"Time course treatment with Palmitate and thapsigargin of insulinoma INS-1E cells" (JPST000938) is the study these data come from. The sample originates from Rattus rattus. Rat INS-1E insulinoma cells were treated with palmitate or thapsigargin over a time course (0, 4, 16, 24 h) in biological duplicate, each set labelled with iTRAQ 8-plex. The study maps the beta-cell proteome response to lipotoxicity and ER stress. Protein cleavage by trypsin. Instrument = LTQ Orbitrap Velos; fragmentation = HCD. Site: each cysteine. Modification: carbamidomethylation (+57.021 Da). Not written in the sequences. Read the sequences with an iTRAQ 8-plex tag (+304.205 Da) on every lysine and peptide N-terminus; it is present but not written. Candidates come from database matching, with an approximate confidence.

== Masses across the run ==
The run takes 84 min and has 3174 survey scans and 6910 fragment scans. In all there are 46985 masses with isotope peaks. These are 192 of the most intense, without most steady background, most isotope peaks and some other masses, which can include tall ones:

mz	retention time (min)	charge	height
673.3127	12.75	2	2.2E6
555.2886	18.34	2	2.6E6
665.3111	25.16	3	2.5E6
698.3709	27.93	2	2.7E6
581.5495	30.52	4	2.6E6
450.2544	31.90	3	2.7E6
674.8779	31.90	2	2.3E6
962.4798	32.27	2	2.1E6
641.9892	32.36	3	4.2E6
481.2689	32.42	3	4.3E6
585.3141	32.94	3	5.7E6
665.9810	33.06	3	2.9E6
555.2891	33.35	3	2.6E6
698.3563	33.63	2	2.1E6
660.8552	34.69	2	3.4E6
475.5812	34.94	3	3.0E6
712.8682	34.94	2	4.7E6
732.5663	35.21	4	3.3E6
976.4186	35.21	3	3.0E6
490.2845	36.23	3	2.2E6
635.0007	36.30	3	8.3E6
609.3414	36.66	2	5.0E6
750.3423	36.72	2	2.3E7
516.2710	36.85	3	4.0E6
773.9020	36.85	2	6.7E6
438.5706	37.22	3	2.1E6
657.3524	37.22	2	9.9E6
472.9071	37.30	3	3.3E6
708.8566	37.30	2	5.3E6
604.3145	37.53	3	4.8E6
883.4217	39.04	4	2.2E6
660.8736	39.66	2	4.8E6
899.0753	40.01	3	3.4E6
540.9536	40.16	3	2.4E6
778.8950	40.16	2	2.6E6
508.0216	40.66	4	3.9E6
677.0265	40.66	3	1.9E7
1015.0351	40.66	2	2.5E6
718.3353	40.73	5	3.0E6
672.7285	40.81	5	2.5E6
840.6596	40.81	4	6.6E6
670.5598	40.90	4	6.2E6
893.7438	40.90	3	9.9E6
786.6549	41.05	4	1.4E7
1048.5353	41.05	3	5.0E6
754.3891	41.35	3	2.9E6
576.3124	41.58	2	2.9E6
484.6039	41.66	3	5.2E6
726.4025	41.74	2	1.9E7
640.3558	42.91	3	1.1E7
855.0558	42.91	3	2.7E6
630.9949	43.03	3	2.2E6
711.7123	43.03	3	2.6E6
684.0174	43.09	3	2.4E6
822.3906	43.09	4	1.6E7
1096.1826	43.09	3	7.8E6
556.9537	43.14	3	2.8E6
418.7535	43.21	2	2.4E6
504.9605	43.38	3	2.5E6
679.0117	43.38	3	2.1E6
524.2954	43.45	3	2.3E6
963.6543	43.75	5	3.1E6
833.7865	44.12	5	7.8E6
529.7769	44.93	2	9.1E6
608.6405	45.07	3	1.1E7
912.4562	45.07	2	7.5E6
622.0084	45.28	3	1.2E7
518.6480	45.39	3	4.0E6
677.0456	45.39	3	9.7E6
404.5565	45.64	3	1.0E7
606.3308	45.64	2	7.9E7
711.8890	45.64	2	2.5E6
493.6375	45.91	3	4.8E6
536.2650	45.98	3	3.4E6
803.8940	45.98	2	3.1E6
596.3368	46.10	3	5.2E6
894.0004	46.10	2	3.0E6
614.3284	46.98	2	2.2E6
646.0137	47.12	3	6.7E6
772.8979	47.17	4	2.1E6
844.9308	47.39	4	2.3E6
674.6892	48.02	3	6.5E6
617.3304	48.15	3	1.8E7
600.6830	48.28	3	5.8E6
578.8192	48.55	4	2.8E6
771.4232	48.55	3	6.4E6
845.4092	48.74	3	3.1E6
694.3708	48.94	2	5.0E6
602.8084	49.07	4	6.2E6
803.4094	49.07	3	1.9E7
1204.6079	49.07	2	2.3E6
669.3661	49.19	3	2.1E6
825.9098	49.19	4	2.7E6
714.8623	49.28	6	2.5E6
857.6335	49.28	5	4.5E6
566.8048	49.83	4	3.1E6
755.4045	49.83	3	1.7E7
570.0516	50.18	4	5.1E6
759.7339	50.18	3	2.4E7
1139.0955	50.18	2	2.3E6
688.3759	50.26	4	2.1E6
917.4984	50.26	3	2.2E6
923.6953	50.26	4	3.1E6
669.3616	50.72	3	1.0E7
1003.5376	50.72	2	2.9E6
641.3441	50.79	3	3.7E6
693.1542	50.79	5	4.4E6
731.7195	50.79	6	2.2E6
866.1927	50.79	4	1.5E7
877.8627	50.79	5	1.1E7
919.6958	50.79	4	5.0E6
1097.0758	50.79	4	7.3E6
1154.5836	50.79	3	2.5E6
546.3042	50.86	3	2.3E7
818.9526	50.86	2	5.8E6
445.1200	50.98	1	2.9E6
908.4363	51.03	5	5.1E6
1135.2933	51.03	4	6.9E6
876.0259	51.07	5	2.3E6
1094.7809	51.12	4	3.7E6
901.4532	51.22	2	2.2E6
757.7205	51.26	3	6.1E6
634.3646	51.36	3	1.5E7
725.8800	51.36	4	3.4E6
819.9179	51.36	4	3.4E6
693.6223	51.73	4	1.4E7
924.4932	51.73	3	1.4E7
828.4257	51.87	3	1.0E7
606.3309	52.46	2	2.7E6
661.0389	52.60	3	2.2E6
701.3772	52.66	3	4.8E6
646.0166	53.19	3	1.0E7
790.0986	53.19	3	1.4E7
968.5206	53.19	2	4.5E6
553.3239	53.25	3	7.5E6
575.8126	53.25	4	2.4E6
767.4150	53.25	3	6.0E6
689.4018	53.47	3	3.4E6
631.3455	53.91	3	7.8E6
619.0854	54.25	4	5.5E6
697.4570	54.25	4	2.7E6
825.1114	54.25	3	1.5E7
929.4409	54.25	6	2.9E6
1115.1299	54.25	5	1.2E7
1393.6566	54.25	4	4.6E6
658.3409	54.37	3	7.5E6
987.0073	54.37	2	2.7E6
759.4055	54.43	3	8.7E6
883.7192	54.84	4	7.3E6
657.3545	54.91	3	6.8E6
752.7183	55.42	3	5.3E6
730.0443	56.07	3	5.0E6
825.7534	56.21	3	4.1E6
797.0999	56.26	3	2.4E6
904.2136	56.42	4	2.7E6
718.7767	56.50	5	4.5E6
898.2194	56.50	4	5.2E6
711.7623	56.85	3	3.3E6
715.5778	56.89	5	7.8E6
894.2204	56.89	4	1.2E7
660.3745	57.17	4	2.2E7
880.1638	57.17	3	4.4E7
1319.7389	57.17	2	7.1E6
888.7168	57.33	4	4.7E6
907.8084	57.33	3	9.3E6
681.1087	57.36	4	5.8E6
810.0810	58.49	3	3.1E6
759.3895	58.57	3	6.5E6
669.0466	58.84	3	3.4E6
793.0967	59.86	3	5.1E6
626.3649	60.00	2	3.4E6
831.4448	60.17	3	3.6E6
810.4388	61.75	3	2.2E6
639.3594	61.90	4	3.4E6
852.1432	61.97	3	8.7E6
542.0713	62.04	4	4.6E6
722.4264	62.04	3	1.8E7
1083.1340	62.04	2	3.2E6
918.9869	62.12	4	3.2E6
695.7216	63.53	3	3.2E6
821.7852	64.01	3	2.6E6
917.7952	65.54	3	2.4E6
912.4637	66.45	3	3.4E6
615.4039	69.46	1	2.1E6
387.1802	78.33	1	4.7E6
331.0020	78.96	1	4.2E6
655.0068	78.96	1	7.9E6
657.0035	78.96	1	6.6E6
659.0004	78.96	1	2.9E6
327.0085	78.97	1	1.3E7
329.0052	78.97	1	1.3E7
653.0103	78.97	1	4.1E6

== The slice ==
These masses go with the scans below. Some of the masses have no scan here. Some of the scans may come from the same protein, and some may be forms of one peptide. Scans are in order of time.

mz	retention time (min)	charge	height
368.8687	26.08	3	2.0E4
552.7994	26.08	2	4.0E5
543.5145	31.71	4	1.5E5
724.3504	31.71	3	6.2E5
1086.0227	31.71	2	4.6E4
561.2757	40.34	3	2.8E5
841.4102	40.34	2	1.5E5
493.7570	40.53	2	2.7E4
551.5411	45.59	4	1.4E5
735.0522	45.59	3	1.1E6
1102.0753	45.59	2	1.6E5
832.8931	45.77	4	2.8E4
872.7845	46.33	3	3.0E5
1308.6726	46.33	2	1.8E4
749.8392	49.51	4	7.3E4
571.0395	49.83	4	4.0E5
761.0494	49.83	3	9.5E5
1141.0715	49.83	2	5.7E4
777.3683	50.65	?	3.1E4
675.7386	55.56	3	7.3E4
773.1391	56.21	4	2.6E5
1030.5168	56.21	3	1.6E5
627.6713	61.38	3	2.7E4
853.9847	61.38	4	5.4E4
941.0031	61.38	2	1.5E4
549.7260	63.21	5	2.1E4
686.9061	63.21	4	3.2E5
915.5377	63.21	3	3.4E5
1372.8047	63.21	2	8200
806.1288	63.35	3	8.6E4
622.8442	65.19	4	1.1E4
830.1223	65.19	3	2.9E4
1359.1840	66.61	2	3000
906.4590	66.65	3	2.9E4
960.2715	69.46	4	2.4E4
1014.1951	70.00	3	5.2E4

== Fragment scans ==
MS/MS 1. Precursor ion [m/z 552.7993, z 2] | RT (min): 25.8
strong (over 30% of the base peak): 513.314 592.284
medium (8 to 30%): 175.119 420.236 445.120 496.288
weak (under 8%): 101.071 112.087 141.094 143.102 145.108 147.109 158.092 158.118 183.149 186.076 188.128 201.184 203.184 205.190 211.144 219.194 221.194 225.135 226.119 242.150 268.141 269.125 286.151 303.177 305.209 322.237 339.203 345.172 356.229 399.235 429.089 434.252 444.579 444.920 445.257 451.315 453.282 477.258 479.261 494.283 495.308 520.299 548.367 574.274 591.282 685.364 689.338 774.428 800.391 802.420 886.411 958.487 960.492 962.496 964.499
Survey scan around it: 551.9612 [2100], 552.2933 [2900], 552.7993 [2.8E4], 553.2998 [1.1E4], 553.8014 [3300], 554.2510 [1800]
Suggested sequence: DGDPLQR
Estimated confidence: 99%
Other possibilities: -
Protein: AP-1 complex subunit gamma (Ap1g2, A6KGZ0, Rattus norvegicus)
Peak annotations: 101.071 (immonium Q), 112.087 (immonium R-NH3), 158.092 (y1-NH3+), 175.119 (y1+), 183.149 (internal PL-CO), 211.144 (internal PL), 242.150 (internal LQ), 286.151 (y2-NH3+), 303.177 (y2+), 305.209 (tag ion), 339.203 (internal PLQ), 399.235 (y3-NH3+), 420.236 (b1+), 477.258 (b2+), 495.308 (y4-H2O+), 496.288 (y4-NH3+), 513.314 (y4+), 574.274 (b3-H2O+), 592.284 (b3+), 685.364 (y6+), 689.338 (b4+), 774.428 (a5+), 802.420 (b5+)

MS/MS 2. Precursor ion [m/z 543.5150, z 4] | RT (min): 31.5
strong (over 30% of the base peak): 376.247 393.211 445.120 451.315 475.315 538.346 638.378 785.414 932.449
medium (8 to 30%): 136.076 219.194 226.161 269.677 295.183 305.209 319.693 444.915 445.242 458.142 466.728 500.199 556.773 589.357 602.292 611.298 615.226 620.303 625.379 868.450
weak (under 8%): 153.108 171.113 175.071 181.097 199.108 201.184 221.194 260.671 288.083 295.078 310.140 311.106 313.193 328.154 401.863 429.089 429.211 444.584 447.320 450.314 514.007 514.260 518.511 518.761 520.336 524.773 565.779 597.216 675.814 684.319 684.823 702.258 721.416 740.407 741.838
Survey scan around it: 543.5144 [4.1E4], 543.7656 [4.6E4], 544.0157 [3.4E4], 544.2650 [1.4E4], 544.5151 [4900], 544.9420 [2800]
Suggested sequence: AVYM(ox)M(ox)PTEGDDSSK
Estimated confidence: 99%
Other possibilities: -
Protein: Ubiquitin carboxyl-terminal hydrolase 7 (Usp7, Q4VSI4, Rattus norvegicus)
Peak annotations: 136.076 (immonium Y), 171.113 (internal PT-CO), 175.071 (internal SS), 181.097 (internal PT-H2O), 199.108 (internal PT), 226.161 (y1++), 260.671 (y2-H2O++), 269.677 (y2++), 288.083 (internal GDD), 295.078 (internal M(ox)M(ox)), 305.209 (tag ion), 310.140 (internal PTE-H2O), 311.106 (internal YM(ox)), 313.193 (y3++), 328.154 (internal PTE), 376.247 (b1+), 447.320 (a2+), 451.315 (y1+), 458.142 (internal YM(ox)M(ox)), 475.315 (b2+), 500.199 (internal PTEGD), 520.336 (y2-H2O+), 538.346 (y2+), 611.298 (y9-H2O++), 615.226 (internal PTEGDD), 620.303 (y9++), 625.379 (y3+), 638.378 (b3+), 684.823 (y10-H2O++), 721.416 (b4-CH4SO+), 740.407 (y4+), 785.414 (b4+), 868.450 (b5-CH4SO+), 932.449 (b5+)

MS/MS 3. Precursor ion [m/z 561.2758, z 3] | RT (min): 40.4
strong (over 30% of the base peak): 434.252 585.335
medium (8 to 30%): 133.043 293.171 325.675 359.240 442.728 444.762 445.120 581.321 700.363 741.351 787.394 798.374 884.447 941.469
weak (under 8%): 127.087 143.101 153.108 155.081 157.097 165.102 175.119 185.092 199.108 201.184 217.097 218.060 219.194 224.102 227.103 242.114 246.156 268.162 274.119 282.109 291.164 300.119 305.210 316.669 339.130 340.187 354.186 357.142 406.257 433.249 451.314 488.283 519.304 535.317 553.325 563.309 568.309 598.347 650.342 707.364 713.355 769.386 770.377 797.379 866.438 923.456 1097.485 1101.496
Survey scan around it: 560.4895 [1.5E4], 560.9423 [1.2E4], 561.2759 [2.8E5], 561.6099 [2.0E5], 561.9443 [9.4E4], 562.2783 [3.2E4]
Suggested sequence: EFCGPSDPEIAR
Estimated confidence: 99%
Other possibilities: -
Protein: Nucleoside diphosphate kinase homolog 7 (Nme7, Q9QXL7, Rattus norvegicus)
Peak annotations: 127.087 (internal GP-CO), 133.043 (immonium C(cam)), 155.081 (internal GP), 157.097 (internal PS-CO), 175.119 (y1+), 185.092 (internal PS), 199.108 (internal PE-CO), 218.060 (internal CG), 224.102 (internal GPS-H2O), 227.103 (internal PE), 242.114 (internal GPS), 246.156 (y2+), 282.109 (internal PSD-H2O), 293.171 (y5++), 300.119 (internal PSD), 305.210 (tag ion), 340.187 (internal PEI), 357.142 (internal GPSD), 359.240 (y3+), 406.257 (a1+), 434.252 (b1+), 442.728 (y8++), 488.283 (y4+), 553.325 (a2+), 563.309 (b2-H2O+), 568.309 (y5-NH3+), 581.321 (b2+), 585.335 (y5+), 700.363 (y6+), 713.355 (a3+), 741.351 (b3+), 769.386 (y7-H2O+), 770.377 (a4+), 787.394 (y7+), 798.374 (b4+), 866.438 (y8-H2O+), 884.447 (y8+), 923.456 (y9-H2O+), 941.469 (y9+), 1097.485 (b7+), 1101.496 (y10+)

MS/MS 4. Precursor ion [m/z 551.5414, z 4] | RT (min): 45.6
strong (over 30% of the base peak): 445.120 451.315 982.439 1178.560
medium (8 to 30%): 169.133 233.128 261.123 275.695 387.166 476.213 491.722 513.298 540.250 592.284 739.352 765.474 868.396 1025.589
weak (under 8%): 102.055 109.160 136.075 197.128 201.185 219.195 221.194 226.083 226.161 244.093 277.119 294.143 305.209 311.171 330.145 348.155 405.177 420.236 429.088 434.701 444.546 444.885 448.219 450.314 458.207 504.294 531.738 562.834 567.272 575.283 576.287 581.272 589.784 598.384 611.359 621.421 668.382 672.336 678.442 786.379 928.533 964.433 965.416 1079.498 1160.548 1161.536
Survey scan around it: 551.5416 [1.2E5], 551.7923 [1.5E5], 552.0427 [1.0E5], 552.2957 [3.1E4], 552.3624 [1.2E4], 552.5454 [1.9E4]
Suggested sequence: DGDFENPVPYSGAVK
Estimated confidence: 99%
Other possibilities: -
Protein: Endoplasmic reticulum resident protein 29 (Erp29, P52555, Rattus norvegicus)
Peak annotations: 102.055 (immonium E), 136.075 (immonium Y), 169.133 (internal PV-CO), 197.128 (internal PV), 226.083 (internal EN-H2O), 226.161 (y1++), 233.128 (internal PY-CO), 244.093 (internal EN), 261.123 (internal PY), 275.695 (y2++), 277.119 (internal FE), 305.209 (tag ion), 311.171 (internal NPV), 330.145 (internal PYS-H2O), 348.155 (internal PYS), 405.177 (internal PYSG), 420.236 (b1+), 451.315 (y1+), 476.213 (internal PYSGA), 504.294 (y7-H2O++), 513.298 (y7++), 562.834 (y8++), 575.283 (internal PYSGAV), 592.284 (b3+), 611.359 (y9++), 621.421 (y3+), 668.382 (y10++), 678.442 (y4+), 739.352 (b4+), 765.474 (y5+), 868.396 (b5+), 928.533 (y6+), 964.433 (b6-H2O+), 965.416 (b6-NH3+), 982.439 (b6+), 1025.589 (y7+), 1079.498 (b7+), 1160.548 (b8-H2O+), 1161.536 (b8-NH3+), 1178.560 (b8+)

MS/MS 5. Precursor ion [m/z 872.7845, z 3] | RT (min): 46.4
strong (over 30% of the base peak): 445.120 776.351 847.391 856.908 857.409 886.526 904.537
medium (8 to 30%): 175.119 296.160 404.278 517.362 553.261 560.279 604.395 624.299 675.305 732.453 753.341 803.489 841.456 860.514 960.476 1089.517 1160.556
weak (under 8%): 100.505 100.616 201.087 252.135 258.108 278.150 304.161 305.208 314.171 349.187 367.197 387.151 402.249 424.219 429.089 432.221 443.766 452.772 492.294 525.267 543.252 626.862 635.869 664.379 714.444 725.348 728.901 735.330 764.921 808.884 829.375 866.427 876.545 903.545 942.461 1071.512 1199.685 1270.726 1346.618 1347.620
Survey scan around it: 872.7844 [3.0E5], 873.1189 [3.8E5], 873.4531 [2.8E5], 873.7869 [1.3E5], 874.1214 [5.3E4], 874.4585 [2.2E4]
Suggested sequence: VLSQATPPTAGEAELATDQQER
Estimated confidence: 99%
Other possibilities: -
Protein: Hsp70-binding protein 1 (Hspbp1, Q6IMX7, Rattus norvegicus)
Peak annotations: 175.119 (y1+), 201.087 (internal EA), 258.108 (internal QE), 278.150 (internal TPP-H2O), 296.160 (internal TPP), 304.161 (y2+), 305.208 (tag ion), 314.171 (internal AEL), 367.197 (internal ATPP), 387.151 (internal GEAE), 404.278 (b1+), 424.219 (internal PPTAG), 432.221 (y3+), 517.362 (b2+), 543.252 (y4-NH3+), 553.261 (internal PPTAGE), 560.279 (y4+), 604.395 (b3+), 675.305 (y5+), 714.444 (b4-H2O+), 732.453 (b4+), 776.351 (y6+), 803.489 (b5+), 829.375 (y7-H2O+), 847.391 (y7+), 856.908 (y16++), 857.409 (y16++ iso1), 876.545 (a6+), 886.526 (b6-H2O+), 904.537 (b6+), 942.461 (y8-H2O+), 960.476 (y8+), 1071.512 (y9-H2O+), 1089.517 (y9+), 1160.556 (y10+), 1199.685 (b9+), 1270.726 (b10+), 1346.618 (y12+), 1347.620 (y12+ iso1)

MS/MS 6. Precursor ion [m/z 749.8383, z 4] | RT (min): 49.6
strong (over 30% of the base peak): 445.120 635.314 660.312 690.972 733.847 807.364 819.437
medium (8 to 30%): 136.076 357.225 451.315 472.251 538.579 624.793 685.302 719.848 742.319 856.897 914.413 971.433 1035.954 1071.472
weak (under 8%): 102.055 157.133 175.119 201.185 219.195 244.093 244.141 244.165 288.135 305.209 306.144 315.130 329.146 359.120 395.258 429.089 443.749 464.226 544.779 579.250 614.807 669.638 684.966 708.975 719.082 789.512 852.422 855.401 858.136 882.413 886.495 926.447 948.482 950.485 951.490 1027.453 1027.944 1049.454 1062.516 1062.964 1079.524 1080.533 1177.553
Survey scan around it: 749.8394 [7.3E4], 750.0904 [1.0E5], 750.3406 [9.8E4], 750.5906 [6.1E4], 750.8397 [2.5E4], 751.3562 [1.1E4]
Suggested sequence: not identified

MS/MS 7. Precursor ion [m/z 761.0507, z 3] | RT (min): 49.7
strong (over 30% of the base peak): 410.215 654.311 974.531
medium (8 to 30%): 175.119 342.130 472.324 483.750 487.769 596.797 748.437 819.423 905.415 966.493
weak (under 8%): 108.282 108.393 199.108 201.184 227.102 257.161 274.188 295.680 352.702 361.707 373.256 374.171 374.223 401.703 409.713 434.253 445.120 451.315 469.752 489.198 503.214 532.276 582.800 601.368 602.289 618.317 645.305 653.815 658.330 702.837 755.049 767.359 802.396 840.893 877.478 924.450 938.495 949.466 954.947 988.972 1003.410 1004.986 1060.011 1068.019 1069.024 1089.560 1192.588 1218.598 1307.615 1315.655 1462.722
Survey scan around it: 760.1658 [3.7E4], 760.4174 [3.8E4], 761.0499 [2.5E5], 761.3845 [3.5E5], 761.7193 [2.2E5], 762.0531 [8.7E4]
Suggested sequence: ERNDFPEDPEFEVVVR
Estimated confidence: 99%
Other possibilities: -
Protein: Phosphatidylinositol 4-kinase type 2-alpha (Pi4k2a, Q99M64, Rattus norvegicus)
Peak annotations: 175.119 (y1+), 199.108 (internal PE-CO), 227.102 (internal PE), 257.161 (y2-NH3+), 274.188 (y2+), 295.680 (b2++), 342.130 (internal PED), 352.702 (b3++), 373.256 (y3+), 374.171 (internal FPE), 401.703 (b4-NH3++), 410.215 (b4++), 434.253 (b1+), 472.324 (y4+), 483.750 (b5++), 487.769 (y8++), 489.198 (internal DFPE), 503.214 (internal PEFE), 532.276 (b6++), 596.797 (b7++), 601.368 (y5+), 602.289 (internal PEFEV), 645.305 (b8-H2O++), 654.311 (b8++), 658.330 (y11++), 702.837 (b9++), 748.437 (y6+), 755.049 (p-H2O+++), 767.359 (b10++), 802.396 (b4-NH3+), 819.423 (b4+), 840.893 (b11++), 877.478 (y7+), 905.415 (b12++), 924.450 (y15++), 938.495 (a5+), 949.466 (b5-NH3+), 954.947 (b13++), 966.493 (b5+), 974.531 (y8+), 1089.560 (y9+), 1192.588 (b7+), 1218.598 (y10+), 1307.615 (b8+), 1315.655 (y11+), 1462.722 (y12+)

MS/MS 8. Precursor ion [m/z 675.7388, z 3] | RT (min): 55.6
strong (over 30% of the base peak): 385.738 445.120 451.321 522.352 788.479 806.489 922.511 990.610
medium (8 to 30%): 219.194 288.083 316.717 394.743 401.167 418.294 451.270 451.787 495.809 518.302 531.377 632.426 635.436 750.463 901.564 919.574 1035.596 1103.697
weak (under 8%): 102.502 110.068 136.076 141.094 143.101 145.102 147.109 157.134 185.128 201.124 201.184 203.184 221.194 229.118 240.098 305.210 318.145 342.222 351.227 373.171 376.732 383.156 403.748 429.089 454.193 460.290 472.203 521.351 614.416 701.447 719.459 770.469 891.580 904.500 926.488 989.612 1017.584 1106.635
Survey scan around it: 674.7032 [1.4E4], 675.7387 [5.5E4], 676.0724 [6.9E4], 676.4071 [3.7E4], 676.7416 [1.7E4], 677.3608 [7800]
Suggested sequence: ILTSSLALN(deam)GDLAK
Estimated confidence: 98%
Other possibilities: -
Protein: Tankyrase 1 binding protein 1 (Tnks1bp1, D3ZF26, Rattus norvegicus)
Peak annotations: 157.134 (internal LA-CO), 185.128 (internal LA), 201.124 (internal SL), 229.118 (internal LN(deam)), 288.083 (internal N(deam)GD), 305.210 (tag ion), 401.167 (internal LN(deam)GD), 418.294 (b1+), 451.321 (y1+), 518.302 (y7++), 522.352 (y2+), 531.377 (b2+), 614.416 (b3-H2O+), 632.426 (b3+), 635.436 (y3+), 701.447 (b4-H2O+), 719.459 (b4+), 750.463 (y4+), 788.479 (b5-H2O+), 806.489 (b5+), 891.580 (a6+), 901.564 (b6-H2O+), 904.500 (y6-H2O+), 919.574 (b6+), 922.511 (y6+), 990.610 (b7+), 1017.584 (y7-H2O+), 1035.596 (y7+), 1103.697 (b8+), 1106.635 (y8+)

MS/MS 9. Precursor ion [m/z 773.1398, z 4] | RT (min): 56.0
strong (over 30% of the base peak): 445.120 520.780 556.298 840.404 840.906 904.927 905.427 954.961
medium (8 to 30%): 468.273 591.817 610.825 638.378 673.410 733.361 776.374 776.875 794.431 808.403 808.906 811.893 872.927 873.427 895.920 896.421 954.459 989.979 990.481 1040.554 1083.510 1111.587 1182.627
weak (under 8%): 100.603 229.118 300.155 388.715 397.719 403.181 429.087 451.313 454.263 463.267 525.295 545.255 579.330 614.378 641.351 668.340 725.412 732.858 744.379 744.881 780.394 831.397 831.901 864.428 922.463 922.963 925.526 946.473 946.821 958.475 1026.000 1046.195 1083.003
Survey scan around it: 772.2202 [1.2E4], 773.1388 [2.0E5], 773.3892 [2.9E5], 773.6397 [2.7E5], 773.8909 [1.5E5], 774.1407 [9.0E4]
Suggested sequence: YGISSLDAAVEGASEDM(ox)SVVDAASLRR
Estimated confidence: 99%
Other possibilities: -
Protein: Mitochondrial fission factor (Mff, A0A0G2K2M2, Rattus norvegicus)
Peak annotations: 300.155 (internal LDA), 403.181 (internal SSLD), 468.273 (b1+), 525.295 (b2+), 610.825 (y11++), 638.378 (b3+), 668.340 (y12++), 673.410 (y6+), 725.412 (b4+), 732.858 (y13++), 733.361 (y13++ iso1), 744.379 (y14-CH4SO++), 744.881 (y14-CH4SO++ iso1), 776.374 (y14++), 776.875 (y14++ iso1), 794.431 (b5-H2O+), 808.403 (y16-CH4SO++), 808.906 (y16-CH4SO++ iso1), 811.893 (y15++), 831.397 (y16-H2O++), 831.901 (y16-H2O++ iso1), 840.404 (y16++), 840.906 (y16++ iso1), 872.927 (y17-CH4SO++), 873.427 (y17-CH4SO++ iso1), 895.920 (y17-H2O++), 896.421 (y17-NH3++), 904.927 (y17++), 905.427 (y17++ iso1), 922.463 (y18-CH4SO++), 922.963 (y18-CH4SO++ iso1), 925.526 (b6+), 954.459 (y18++), 954.961 (y18++ iso1), 989.979 (y19++), 990.481 (y19++ iso1), 1040.554 (b7+), 1083.003 (y21++), 1111.587 (b8+), 1182.627 (b9+)

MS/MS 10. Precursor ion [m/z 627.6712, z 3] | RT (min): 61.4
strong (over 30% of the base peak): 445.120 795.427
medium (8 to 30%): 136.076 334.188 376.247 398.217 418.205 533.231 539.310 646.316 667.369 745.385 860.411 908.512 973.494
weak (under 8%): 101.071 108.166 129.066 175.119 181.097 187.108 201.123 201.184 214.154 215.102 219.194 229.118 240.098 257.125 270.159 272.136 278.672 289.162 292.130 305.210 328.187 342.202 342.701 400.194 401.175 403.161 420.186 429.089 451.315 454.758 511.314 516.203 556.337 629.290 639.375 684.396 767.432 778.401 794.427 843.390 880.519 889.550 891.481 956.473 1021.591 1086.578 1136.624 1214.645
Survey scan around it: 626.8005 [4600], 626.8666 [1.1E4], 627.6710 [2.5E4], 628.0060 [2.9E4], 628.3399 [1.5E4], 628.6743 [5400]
Suggested sequence: AYQQILDVLDENR
Estimated confidence: 99%
Other possibilities: -
Protein: Mitochondrial fission factor (Mff, A0A0G2K2M2, Rattus norvegicus)
Peak annotations: 101.071 (immonium Q), 136.076 (immonium Y), 175.119 (y1+), 187.108 (internal DV-CO), 201.123 (internal LD-CO), 215.102 (internal DV), 229.118 (internal LD), 257.125 (internal QQ), 272.136 (y2-NH3+), 289.162 (y2+), 292.130 (internal YQ), 305.210 (tag ion), 328.187 (internal LDV), 342.202 (internal ILD), 376.247 (b1+), 400.194 (y3-H2O+), 401.175 (y3-NH3+), 418.205 (y3+), 420.186 (internal YQQ), 511.314 (a2+), 516.203 (y4-NH3+), 533.231 (y4+), 539.310 (b2+), 629.290 (y5-NH3+), 639.375 (a3+), 646.316 (y5+), 667.369 (b3+), 745.385 (y6+), 767.432 (a4+), 778.401 (b4-NH3+), 795.427 (b4+), 843.390 (y7-NH3+), 860.411 (y7+), 880.519 (a5+), 891.481 (b5-NH3+), 908.512 (b5+), 956.473 (y8-NH3+), 973.494 (y8+), 1021.591 (b6+), 1086.578 (y9+), 1136.624 (b7+), 1214.645 (y10+)

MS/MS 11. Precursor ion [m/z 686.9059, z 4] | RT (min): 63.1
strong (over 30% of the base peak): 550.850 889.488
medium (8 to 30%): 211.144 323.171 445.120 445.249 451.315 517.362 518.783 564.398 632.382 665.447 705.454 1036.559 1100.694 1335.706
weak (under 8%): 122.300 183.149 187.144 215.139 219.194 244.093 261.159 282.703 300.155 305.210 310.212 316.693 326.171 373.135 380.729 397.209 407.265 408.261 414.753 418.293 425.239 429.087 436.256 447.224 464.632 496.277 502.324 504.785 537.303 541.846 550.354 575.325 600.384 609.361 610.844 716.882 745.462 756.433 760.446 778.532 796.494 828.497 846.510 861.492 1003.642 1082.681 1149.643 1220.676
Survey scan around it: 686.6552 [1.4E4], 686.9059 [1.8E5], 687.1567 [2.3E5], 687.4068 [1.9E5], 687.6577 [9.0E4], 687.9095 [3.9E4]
Suggested sequence: LVDQEFLADPLVPPQLTIK
Estimated confidence: 99%
Other possibilities: -
Protein: NADH-ubiquinone oxidoreductase 75 kDa subunit, mitochondrial (Ndufs1, Q66HF1, Rattus norvegicus)
Peak annotations: 183.149 (internal PL-CO), 187.144 (internal LT-CO), 211.144 (internal PL), 215.139 (internal LT), 244.093 (internal DQ), 261.159 (internal FL), 282.703 (y2++), 300.155 (internal LAD), 305.210 (tag ion), 310.212 (internal PLV), 323.171 (internal PPQ), 326.171 (internal DPL), 373.135 (internal DQE), 397.209 (internal LADP), 407.265 (internal PLVP), 418.293 (b1+), 425.239 (internal DPLV), 436.256 (internal PPQL), 447.224 (internal FLAD), 451.315 (y1+), 502.324 (y6++), 517.362 (b2+), 537.303 (internal PPQLT), 541.846 (y7-H2O++), 550.850 (y7++), 564.398 (y2+), 600.384 (y8++), 632.382 (b3+), 665.447 (y3+), 705.454 (y10++), 760.446 (b4+), 778.532 (y4+), 846.510 (y13-NH3++), 861.492 (a5+), 889.488 (b5+), 1003.642 (y6+), 1036.559 (b6+), 1082.681 (y7-H2O+), 1100.694 (y7+), 1149.643 (b7+), 1220.676 (b8+), 1335.706 (b9+)

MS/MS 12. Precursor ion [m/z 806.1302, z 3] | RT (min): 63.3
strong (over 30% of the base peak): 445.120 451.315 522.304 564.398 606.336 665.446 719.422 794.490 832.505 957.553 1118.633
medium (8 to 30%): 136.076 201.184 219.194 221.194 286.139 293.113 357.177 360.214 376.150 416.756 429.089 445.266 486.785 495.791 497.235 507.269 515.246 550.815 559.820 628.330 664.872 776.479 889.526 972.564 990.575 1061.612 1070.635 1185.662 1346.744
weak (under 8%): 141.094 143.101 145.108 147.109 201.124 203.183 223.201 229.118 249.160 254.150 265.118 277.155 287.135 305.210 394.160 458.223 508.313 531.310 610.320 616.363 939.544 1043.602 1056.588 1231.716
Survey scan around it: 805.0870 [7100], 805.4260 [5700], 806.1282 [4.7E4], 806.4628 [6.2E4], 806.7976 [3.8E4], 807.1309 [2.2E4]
Suggested sequence: SDVLLGTAGLDIYETLK
Estimated confidence: 99%
Other possibilities: -
Protein: E3 ubiquitin-protein ligase (Itch, A0A0G2K9T1, Rattus norvegicus)
Peak annotations: 136.076 (immonium Y), 201.124 (internal LD-CO), 229.118 (internal LD), 249.160 (internal IY-CO), 265.118 (internal YE-CO), 277.155 (internal IY), 286.139 (internal GLD), 287.135 (internal GTAG), 293.113 (internal YE), 305.210 (tag ion), 357.177 (internal AGLD), 376.150 (internal YET-H2O), 394.160 (internal YET), 451.315 (y1+), 507.269 (b2+), 564.398 (y2+), 606.336 (b3+), 665.446 (y3+), 719.422 (b4+), 776.479 (y4-H2O+), 794.490 (y4+), 832.505 (b5+), 889.526 (b6+), 939.544 (y5-H2O+), 957.553 (y5+), 972.564 (b7-H2O+), 990.575 (b7+), 1043.602 (b8-H2O+), 1061.612 (b8+), 1070.635 (y6+), 1118.633 (b9+), 1185.662 (y7+), 1231.716 (b10+), 1346.744 (b11+)

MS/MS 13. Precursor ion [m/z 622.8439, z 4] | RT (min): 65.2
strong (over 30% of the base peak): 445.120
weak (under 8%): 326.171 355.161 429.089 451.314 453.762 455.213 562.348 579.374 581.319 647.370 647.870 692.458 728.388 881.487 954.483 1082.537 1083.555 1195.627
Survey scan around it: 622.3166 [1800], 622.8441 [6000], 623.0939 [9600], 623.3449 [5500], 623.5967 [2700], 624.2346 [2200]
Suggested sequence: FEFPEQLPLDEFLQK
Estimated confidence: 99%
Other possibilities: -
Protein: Ubiquitin carboxyl-terminal hydrolase 7 (Usp7, Q4VSI4, Rattus norvegicus)
Peak annotations: 451.314 (y1+), 562.348 (y2-NH3+), 579.374 (y2+), 581.319 (b2+), 647.370 (y8++), 647.870 (y8++ iso1), 692.458 (y3+), 728.388 (b3+), 954.483 (b5+), 1082.537 (b6+), 1083.555 (b6+ iso1), 1195.627 (b7+)

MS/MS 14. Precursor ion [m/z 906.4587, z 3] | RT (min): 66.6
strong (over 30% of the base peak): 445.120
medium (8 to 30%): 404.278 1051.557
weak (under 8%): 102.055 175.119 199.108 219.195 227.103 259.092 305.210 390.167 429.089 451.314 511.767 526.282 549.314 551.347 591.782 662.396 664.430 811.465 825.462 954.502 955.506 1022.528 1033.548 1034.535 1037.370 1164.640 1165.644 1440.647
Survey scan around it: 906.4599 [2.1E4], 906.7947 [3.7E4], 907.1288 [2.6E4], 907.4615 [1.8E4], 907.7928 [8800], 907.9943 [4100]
Suggested sequence: VFIM(ox)D(-h2o)NCEELIPEYLNFIR
Estimated confidence: 85%
Other possibilities: -
Protein: Heat shock protein HSP 90-alpha (Hsp90aa1, P82995, Rattus norvegicus)
Peak annotations: 102.055 (immonium E), 175.119 (y1+), 305.210 (tag ion), 390.167 (internal PEY), 404.278 (b1+), 526.282 (y8++), 549.314 (y4+), 551.347 (b2+), 662.396 (y5+), 664.430 (b3+), 811.465 (b4+), 825.462 (y6+), 954.502 (y7+), 955.506 (y7+ iso1), 1022.528 (b6+), 1033.548 (y8-H2O+), 1034.535 (y8-NH3+), 1051.557 (y8+), 1164.640 (y9+), 1165.644 (y9+ iso1), 1440.647 (b9+)

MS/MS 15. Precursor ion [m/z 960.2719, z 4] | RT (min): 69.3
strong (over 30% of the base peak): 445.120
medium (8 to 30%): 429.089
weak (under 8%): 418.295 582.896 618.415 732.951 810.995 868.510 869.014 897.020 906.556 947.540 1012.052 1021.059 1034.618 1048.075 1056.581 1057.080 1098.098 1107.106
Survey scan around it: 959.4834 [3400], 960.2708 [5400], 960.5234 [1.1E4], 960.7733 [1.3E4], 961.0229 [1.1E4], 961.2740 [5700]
Suggested sequence: IVEFLQSFDEITAM(ox)TGDGVNDAPALKK
Estimated confidence: 99%
Other possibilities: -
Protein: Sarcoplasmic/endoplasmic reticulum calcium ATPase 2 (Atp2a2, P11507, Rattus norvegicus)
Peak annotations: 418.295 (b1+), 582.896 (y5++), 618.415 (y6++), 732.951 (y8++), 810.995 (y10++), 868.510 (y11++), 869.014 (y11++ iso1), 897.020 (y12++), 906.556 (b5+), 947.540 (y13++), 1012.052 (y14-H2O++), 1021.059 (y14++), 1034.618 (b6+), 1048.075 (y15-NH3++), 1056.581 (y15++), 1057.080 (y15++ iso1), 1098.098 (y16-H2O++), 1107.106 (y16++)

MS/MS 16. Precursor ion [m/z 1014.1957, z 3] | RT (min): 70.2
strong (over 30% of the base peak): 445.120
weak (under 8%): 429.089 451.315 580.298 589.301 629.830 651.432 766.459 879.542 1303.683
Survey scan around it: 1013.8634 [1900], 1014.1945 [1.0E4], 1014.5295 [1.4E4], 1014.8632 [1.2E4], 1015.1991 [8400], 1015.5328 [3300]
Suggested sequence: VNAEGSVDTVFSQVCTYLDSLK
Estimated confidence: 60%
Other possibilities: -
Protein: Adenylate kinase isoenzyme 1 (Ak1, P39069, Rattus norvegicus), if the peptide is right
Peak annotations: 451.315 (y1+), 651.432 (y3+), 766.459 (y4+), 879.542 (y5+), 1303.683 (y8+)

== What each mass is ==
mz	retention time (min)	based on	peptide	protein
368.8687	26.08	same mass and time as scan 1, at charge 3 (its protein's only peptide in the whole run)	DGDPLQR	Ap1g2 (rests on one peptide)
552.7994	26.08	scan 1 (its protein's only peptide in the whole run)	DGDPLQR	Ap1g2 (rests on one peptide)
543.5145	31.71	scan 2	AVYM(ox)M(ox)PTEGDDSSK	Usp7
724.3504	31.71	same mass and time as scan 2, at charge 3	AVYM(ox)M(ox)PTEGDDSSK	Usp7
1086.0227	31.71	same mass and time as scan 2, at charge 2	AVYM(ox)M(ox)PTEGDDSSK	Usp7
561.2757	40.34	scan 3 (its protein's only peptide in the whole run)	EFCGPSDPEIAR	Nme7 (rests on one peptide)
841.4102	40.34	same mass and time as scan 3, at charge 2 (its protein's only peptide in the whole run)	EFCGPSDPEIAR	Nme7 (rests on one peptide)
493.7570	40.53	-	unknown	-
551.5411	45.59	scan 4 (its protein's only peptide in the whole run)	DGDFENPVPYSGAVK	Erp29 (rests on one peptide)
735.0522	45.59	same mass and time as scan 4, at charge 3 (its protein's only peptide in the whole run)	DGDFENPVPYSGAVK	Erp29 (rests on one peptide)
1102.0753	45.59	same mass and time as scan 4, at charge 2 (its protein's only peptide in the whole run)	DGDFENPVPYSGAVK	Erp29 (rests on one peptide)
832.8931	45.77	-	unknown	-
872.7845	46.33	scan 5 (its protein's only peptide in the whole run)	VLSQATPPTAGEAELATDQQER	Hspbp1 (rests on one peptide)
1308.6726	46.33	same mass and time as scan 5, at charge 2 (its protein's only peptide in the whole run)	VLSQATPPTAGEAELATDQQER	Hspbp1 (rests on one peptide)
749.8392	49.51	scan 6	unknown	-
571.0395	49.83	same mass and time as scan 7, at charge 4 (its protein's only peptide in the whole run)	ERNDFPEDPEFEVVVR	Pi4k2a (rests on one peptide)
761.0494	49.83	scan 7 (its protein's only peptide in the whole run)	ERNDFPEDPEFEVVVR	Pi4k2a (rests on one peptide)
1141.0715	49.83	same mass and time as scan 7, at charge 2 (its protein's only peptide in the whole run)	ERNDFPEDPEFEVVVR	Pi4k2a (rests on one peptide)
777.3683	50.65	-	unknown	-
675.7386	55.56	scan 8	ILTSSLALN(deam)GDLAK	Tnks1bp1
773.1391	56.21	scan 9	YGISSLDAAVEGASEDM(ox)SVVDAASLRR	Mff
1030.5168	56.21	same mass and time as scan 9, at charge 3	YGISSLDAAVEGASEDM(ox)SVVDAASLRR	Mff
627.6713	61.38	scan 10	AYQQILDVLDENR	Mff
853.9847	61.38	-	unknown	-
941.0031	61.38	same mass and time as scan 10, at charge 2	AYQQILDVLDENR	Mff
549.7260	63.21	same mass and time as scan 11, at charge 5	LVDQEFLADPLVPPQLTIK	Ndufs1
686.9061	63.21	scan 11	LVDQEFLADPLVPPQLTIK	Ndufs1
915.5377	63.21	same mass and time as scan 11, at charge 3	LVDQEFLADPLVPPQLTIK	Ndufs1
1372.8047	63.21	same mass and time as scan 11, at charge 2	LVDQEFLADPLVPPQLTIK	Ndufs1
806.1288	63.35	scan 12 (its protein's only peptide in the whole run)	SDVLLGTAGLDIYETLK	Itch (rests on one peptide)
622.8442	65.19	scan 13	FEFPEQLPLDEFLQK	Usp7
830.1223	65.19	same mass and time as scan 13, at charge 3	FEFPEQLPLDEFLQK	Usp7
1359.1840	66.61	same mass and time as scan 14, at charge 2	VFIM(ox)D(-h2o)NCEELIPEYLNFIR	Hsp90aa1
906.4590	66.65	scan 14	VFIM(ox)D(-h2o)NCEELIPEYLNFIR	Hsp90aa1
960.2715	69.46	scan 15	IVEFLQSFDEITAM(ox)TGDGVNDAPALKK	Atp2a2
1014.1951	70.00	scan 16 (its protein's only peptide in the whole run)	VNAEGSVDTVFSQVCTYLDSLK (uncertain)	Ak1, if the peptide is right (rests on one peptide)

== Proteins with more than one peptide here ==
- Scans 2 and 13: 2 peptides of Ubiquitin carboxyl-terminal hydrolase 7 (Usp7, Q4VSI4, Rattus norvegicus). These scans cover residues 242-255 and 426-440 of its 1103 residues.
- Scans 9 and 10: 2 peptides of Mitochondrial fission factor (Mff, A0A0G2K2M2, Rattus norvegicus). These scans cover residues 238-250 and 283-309 of its 353 residues.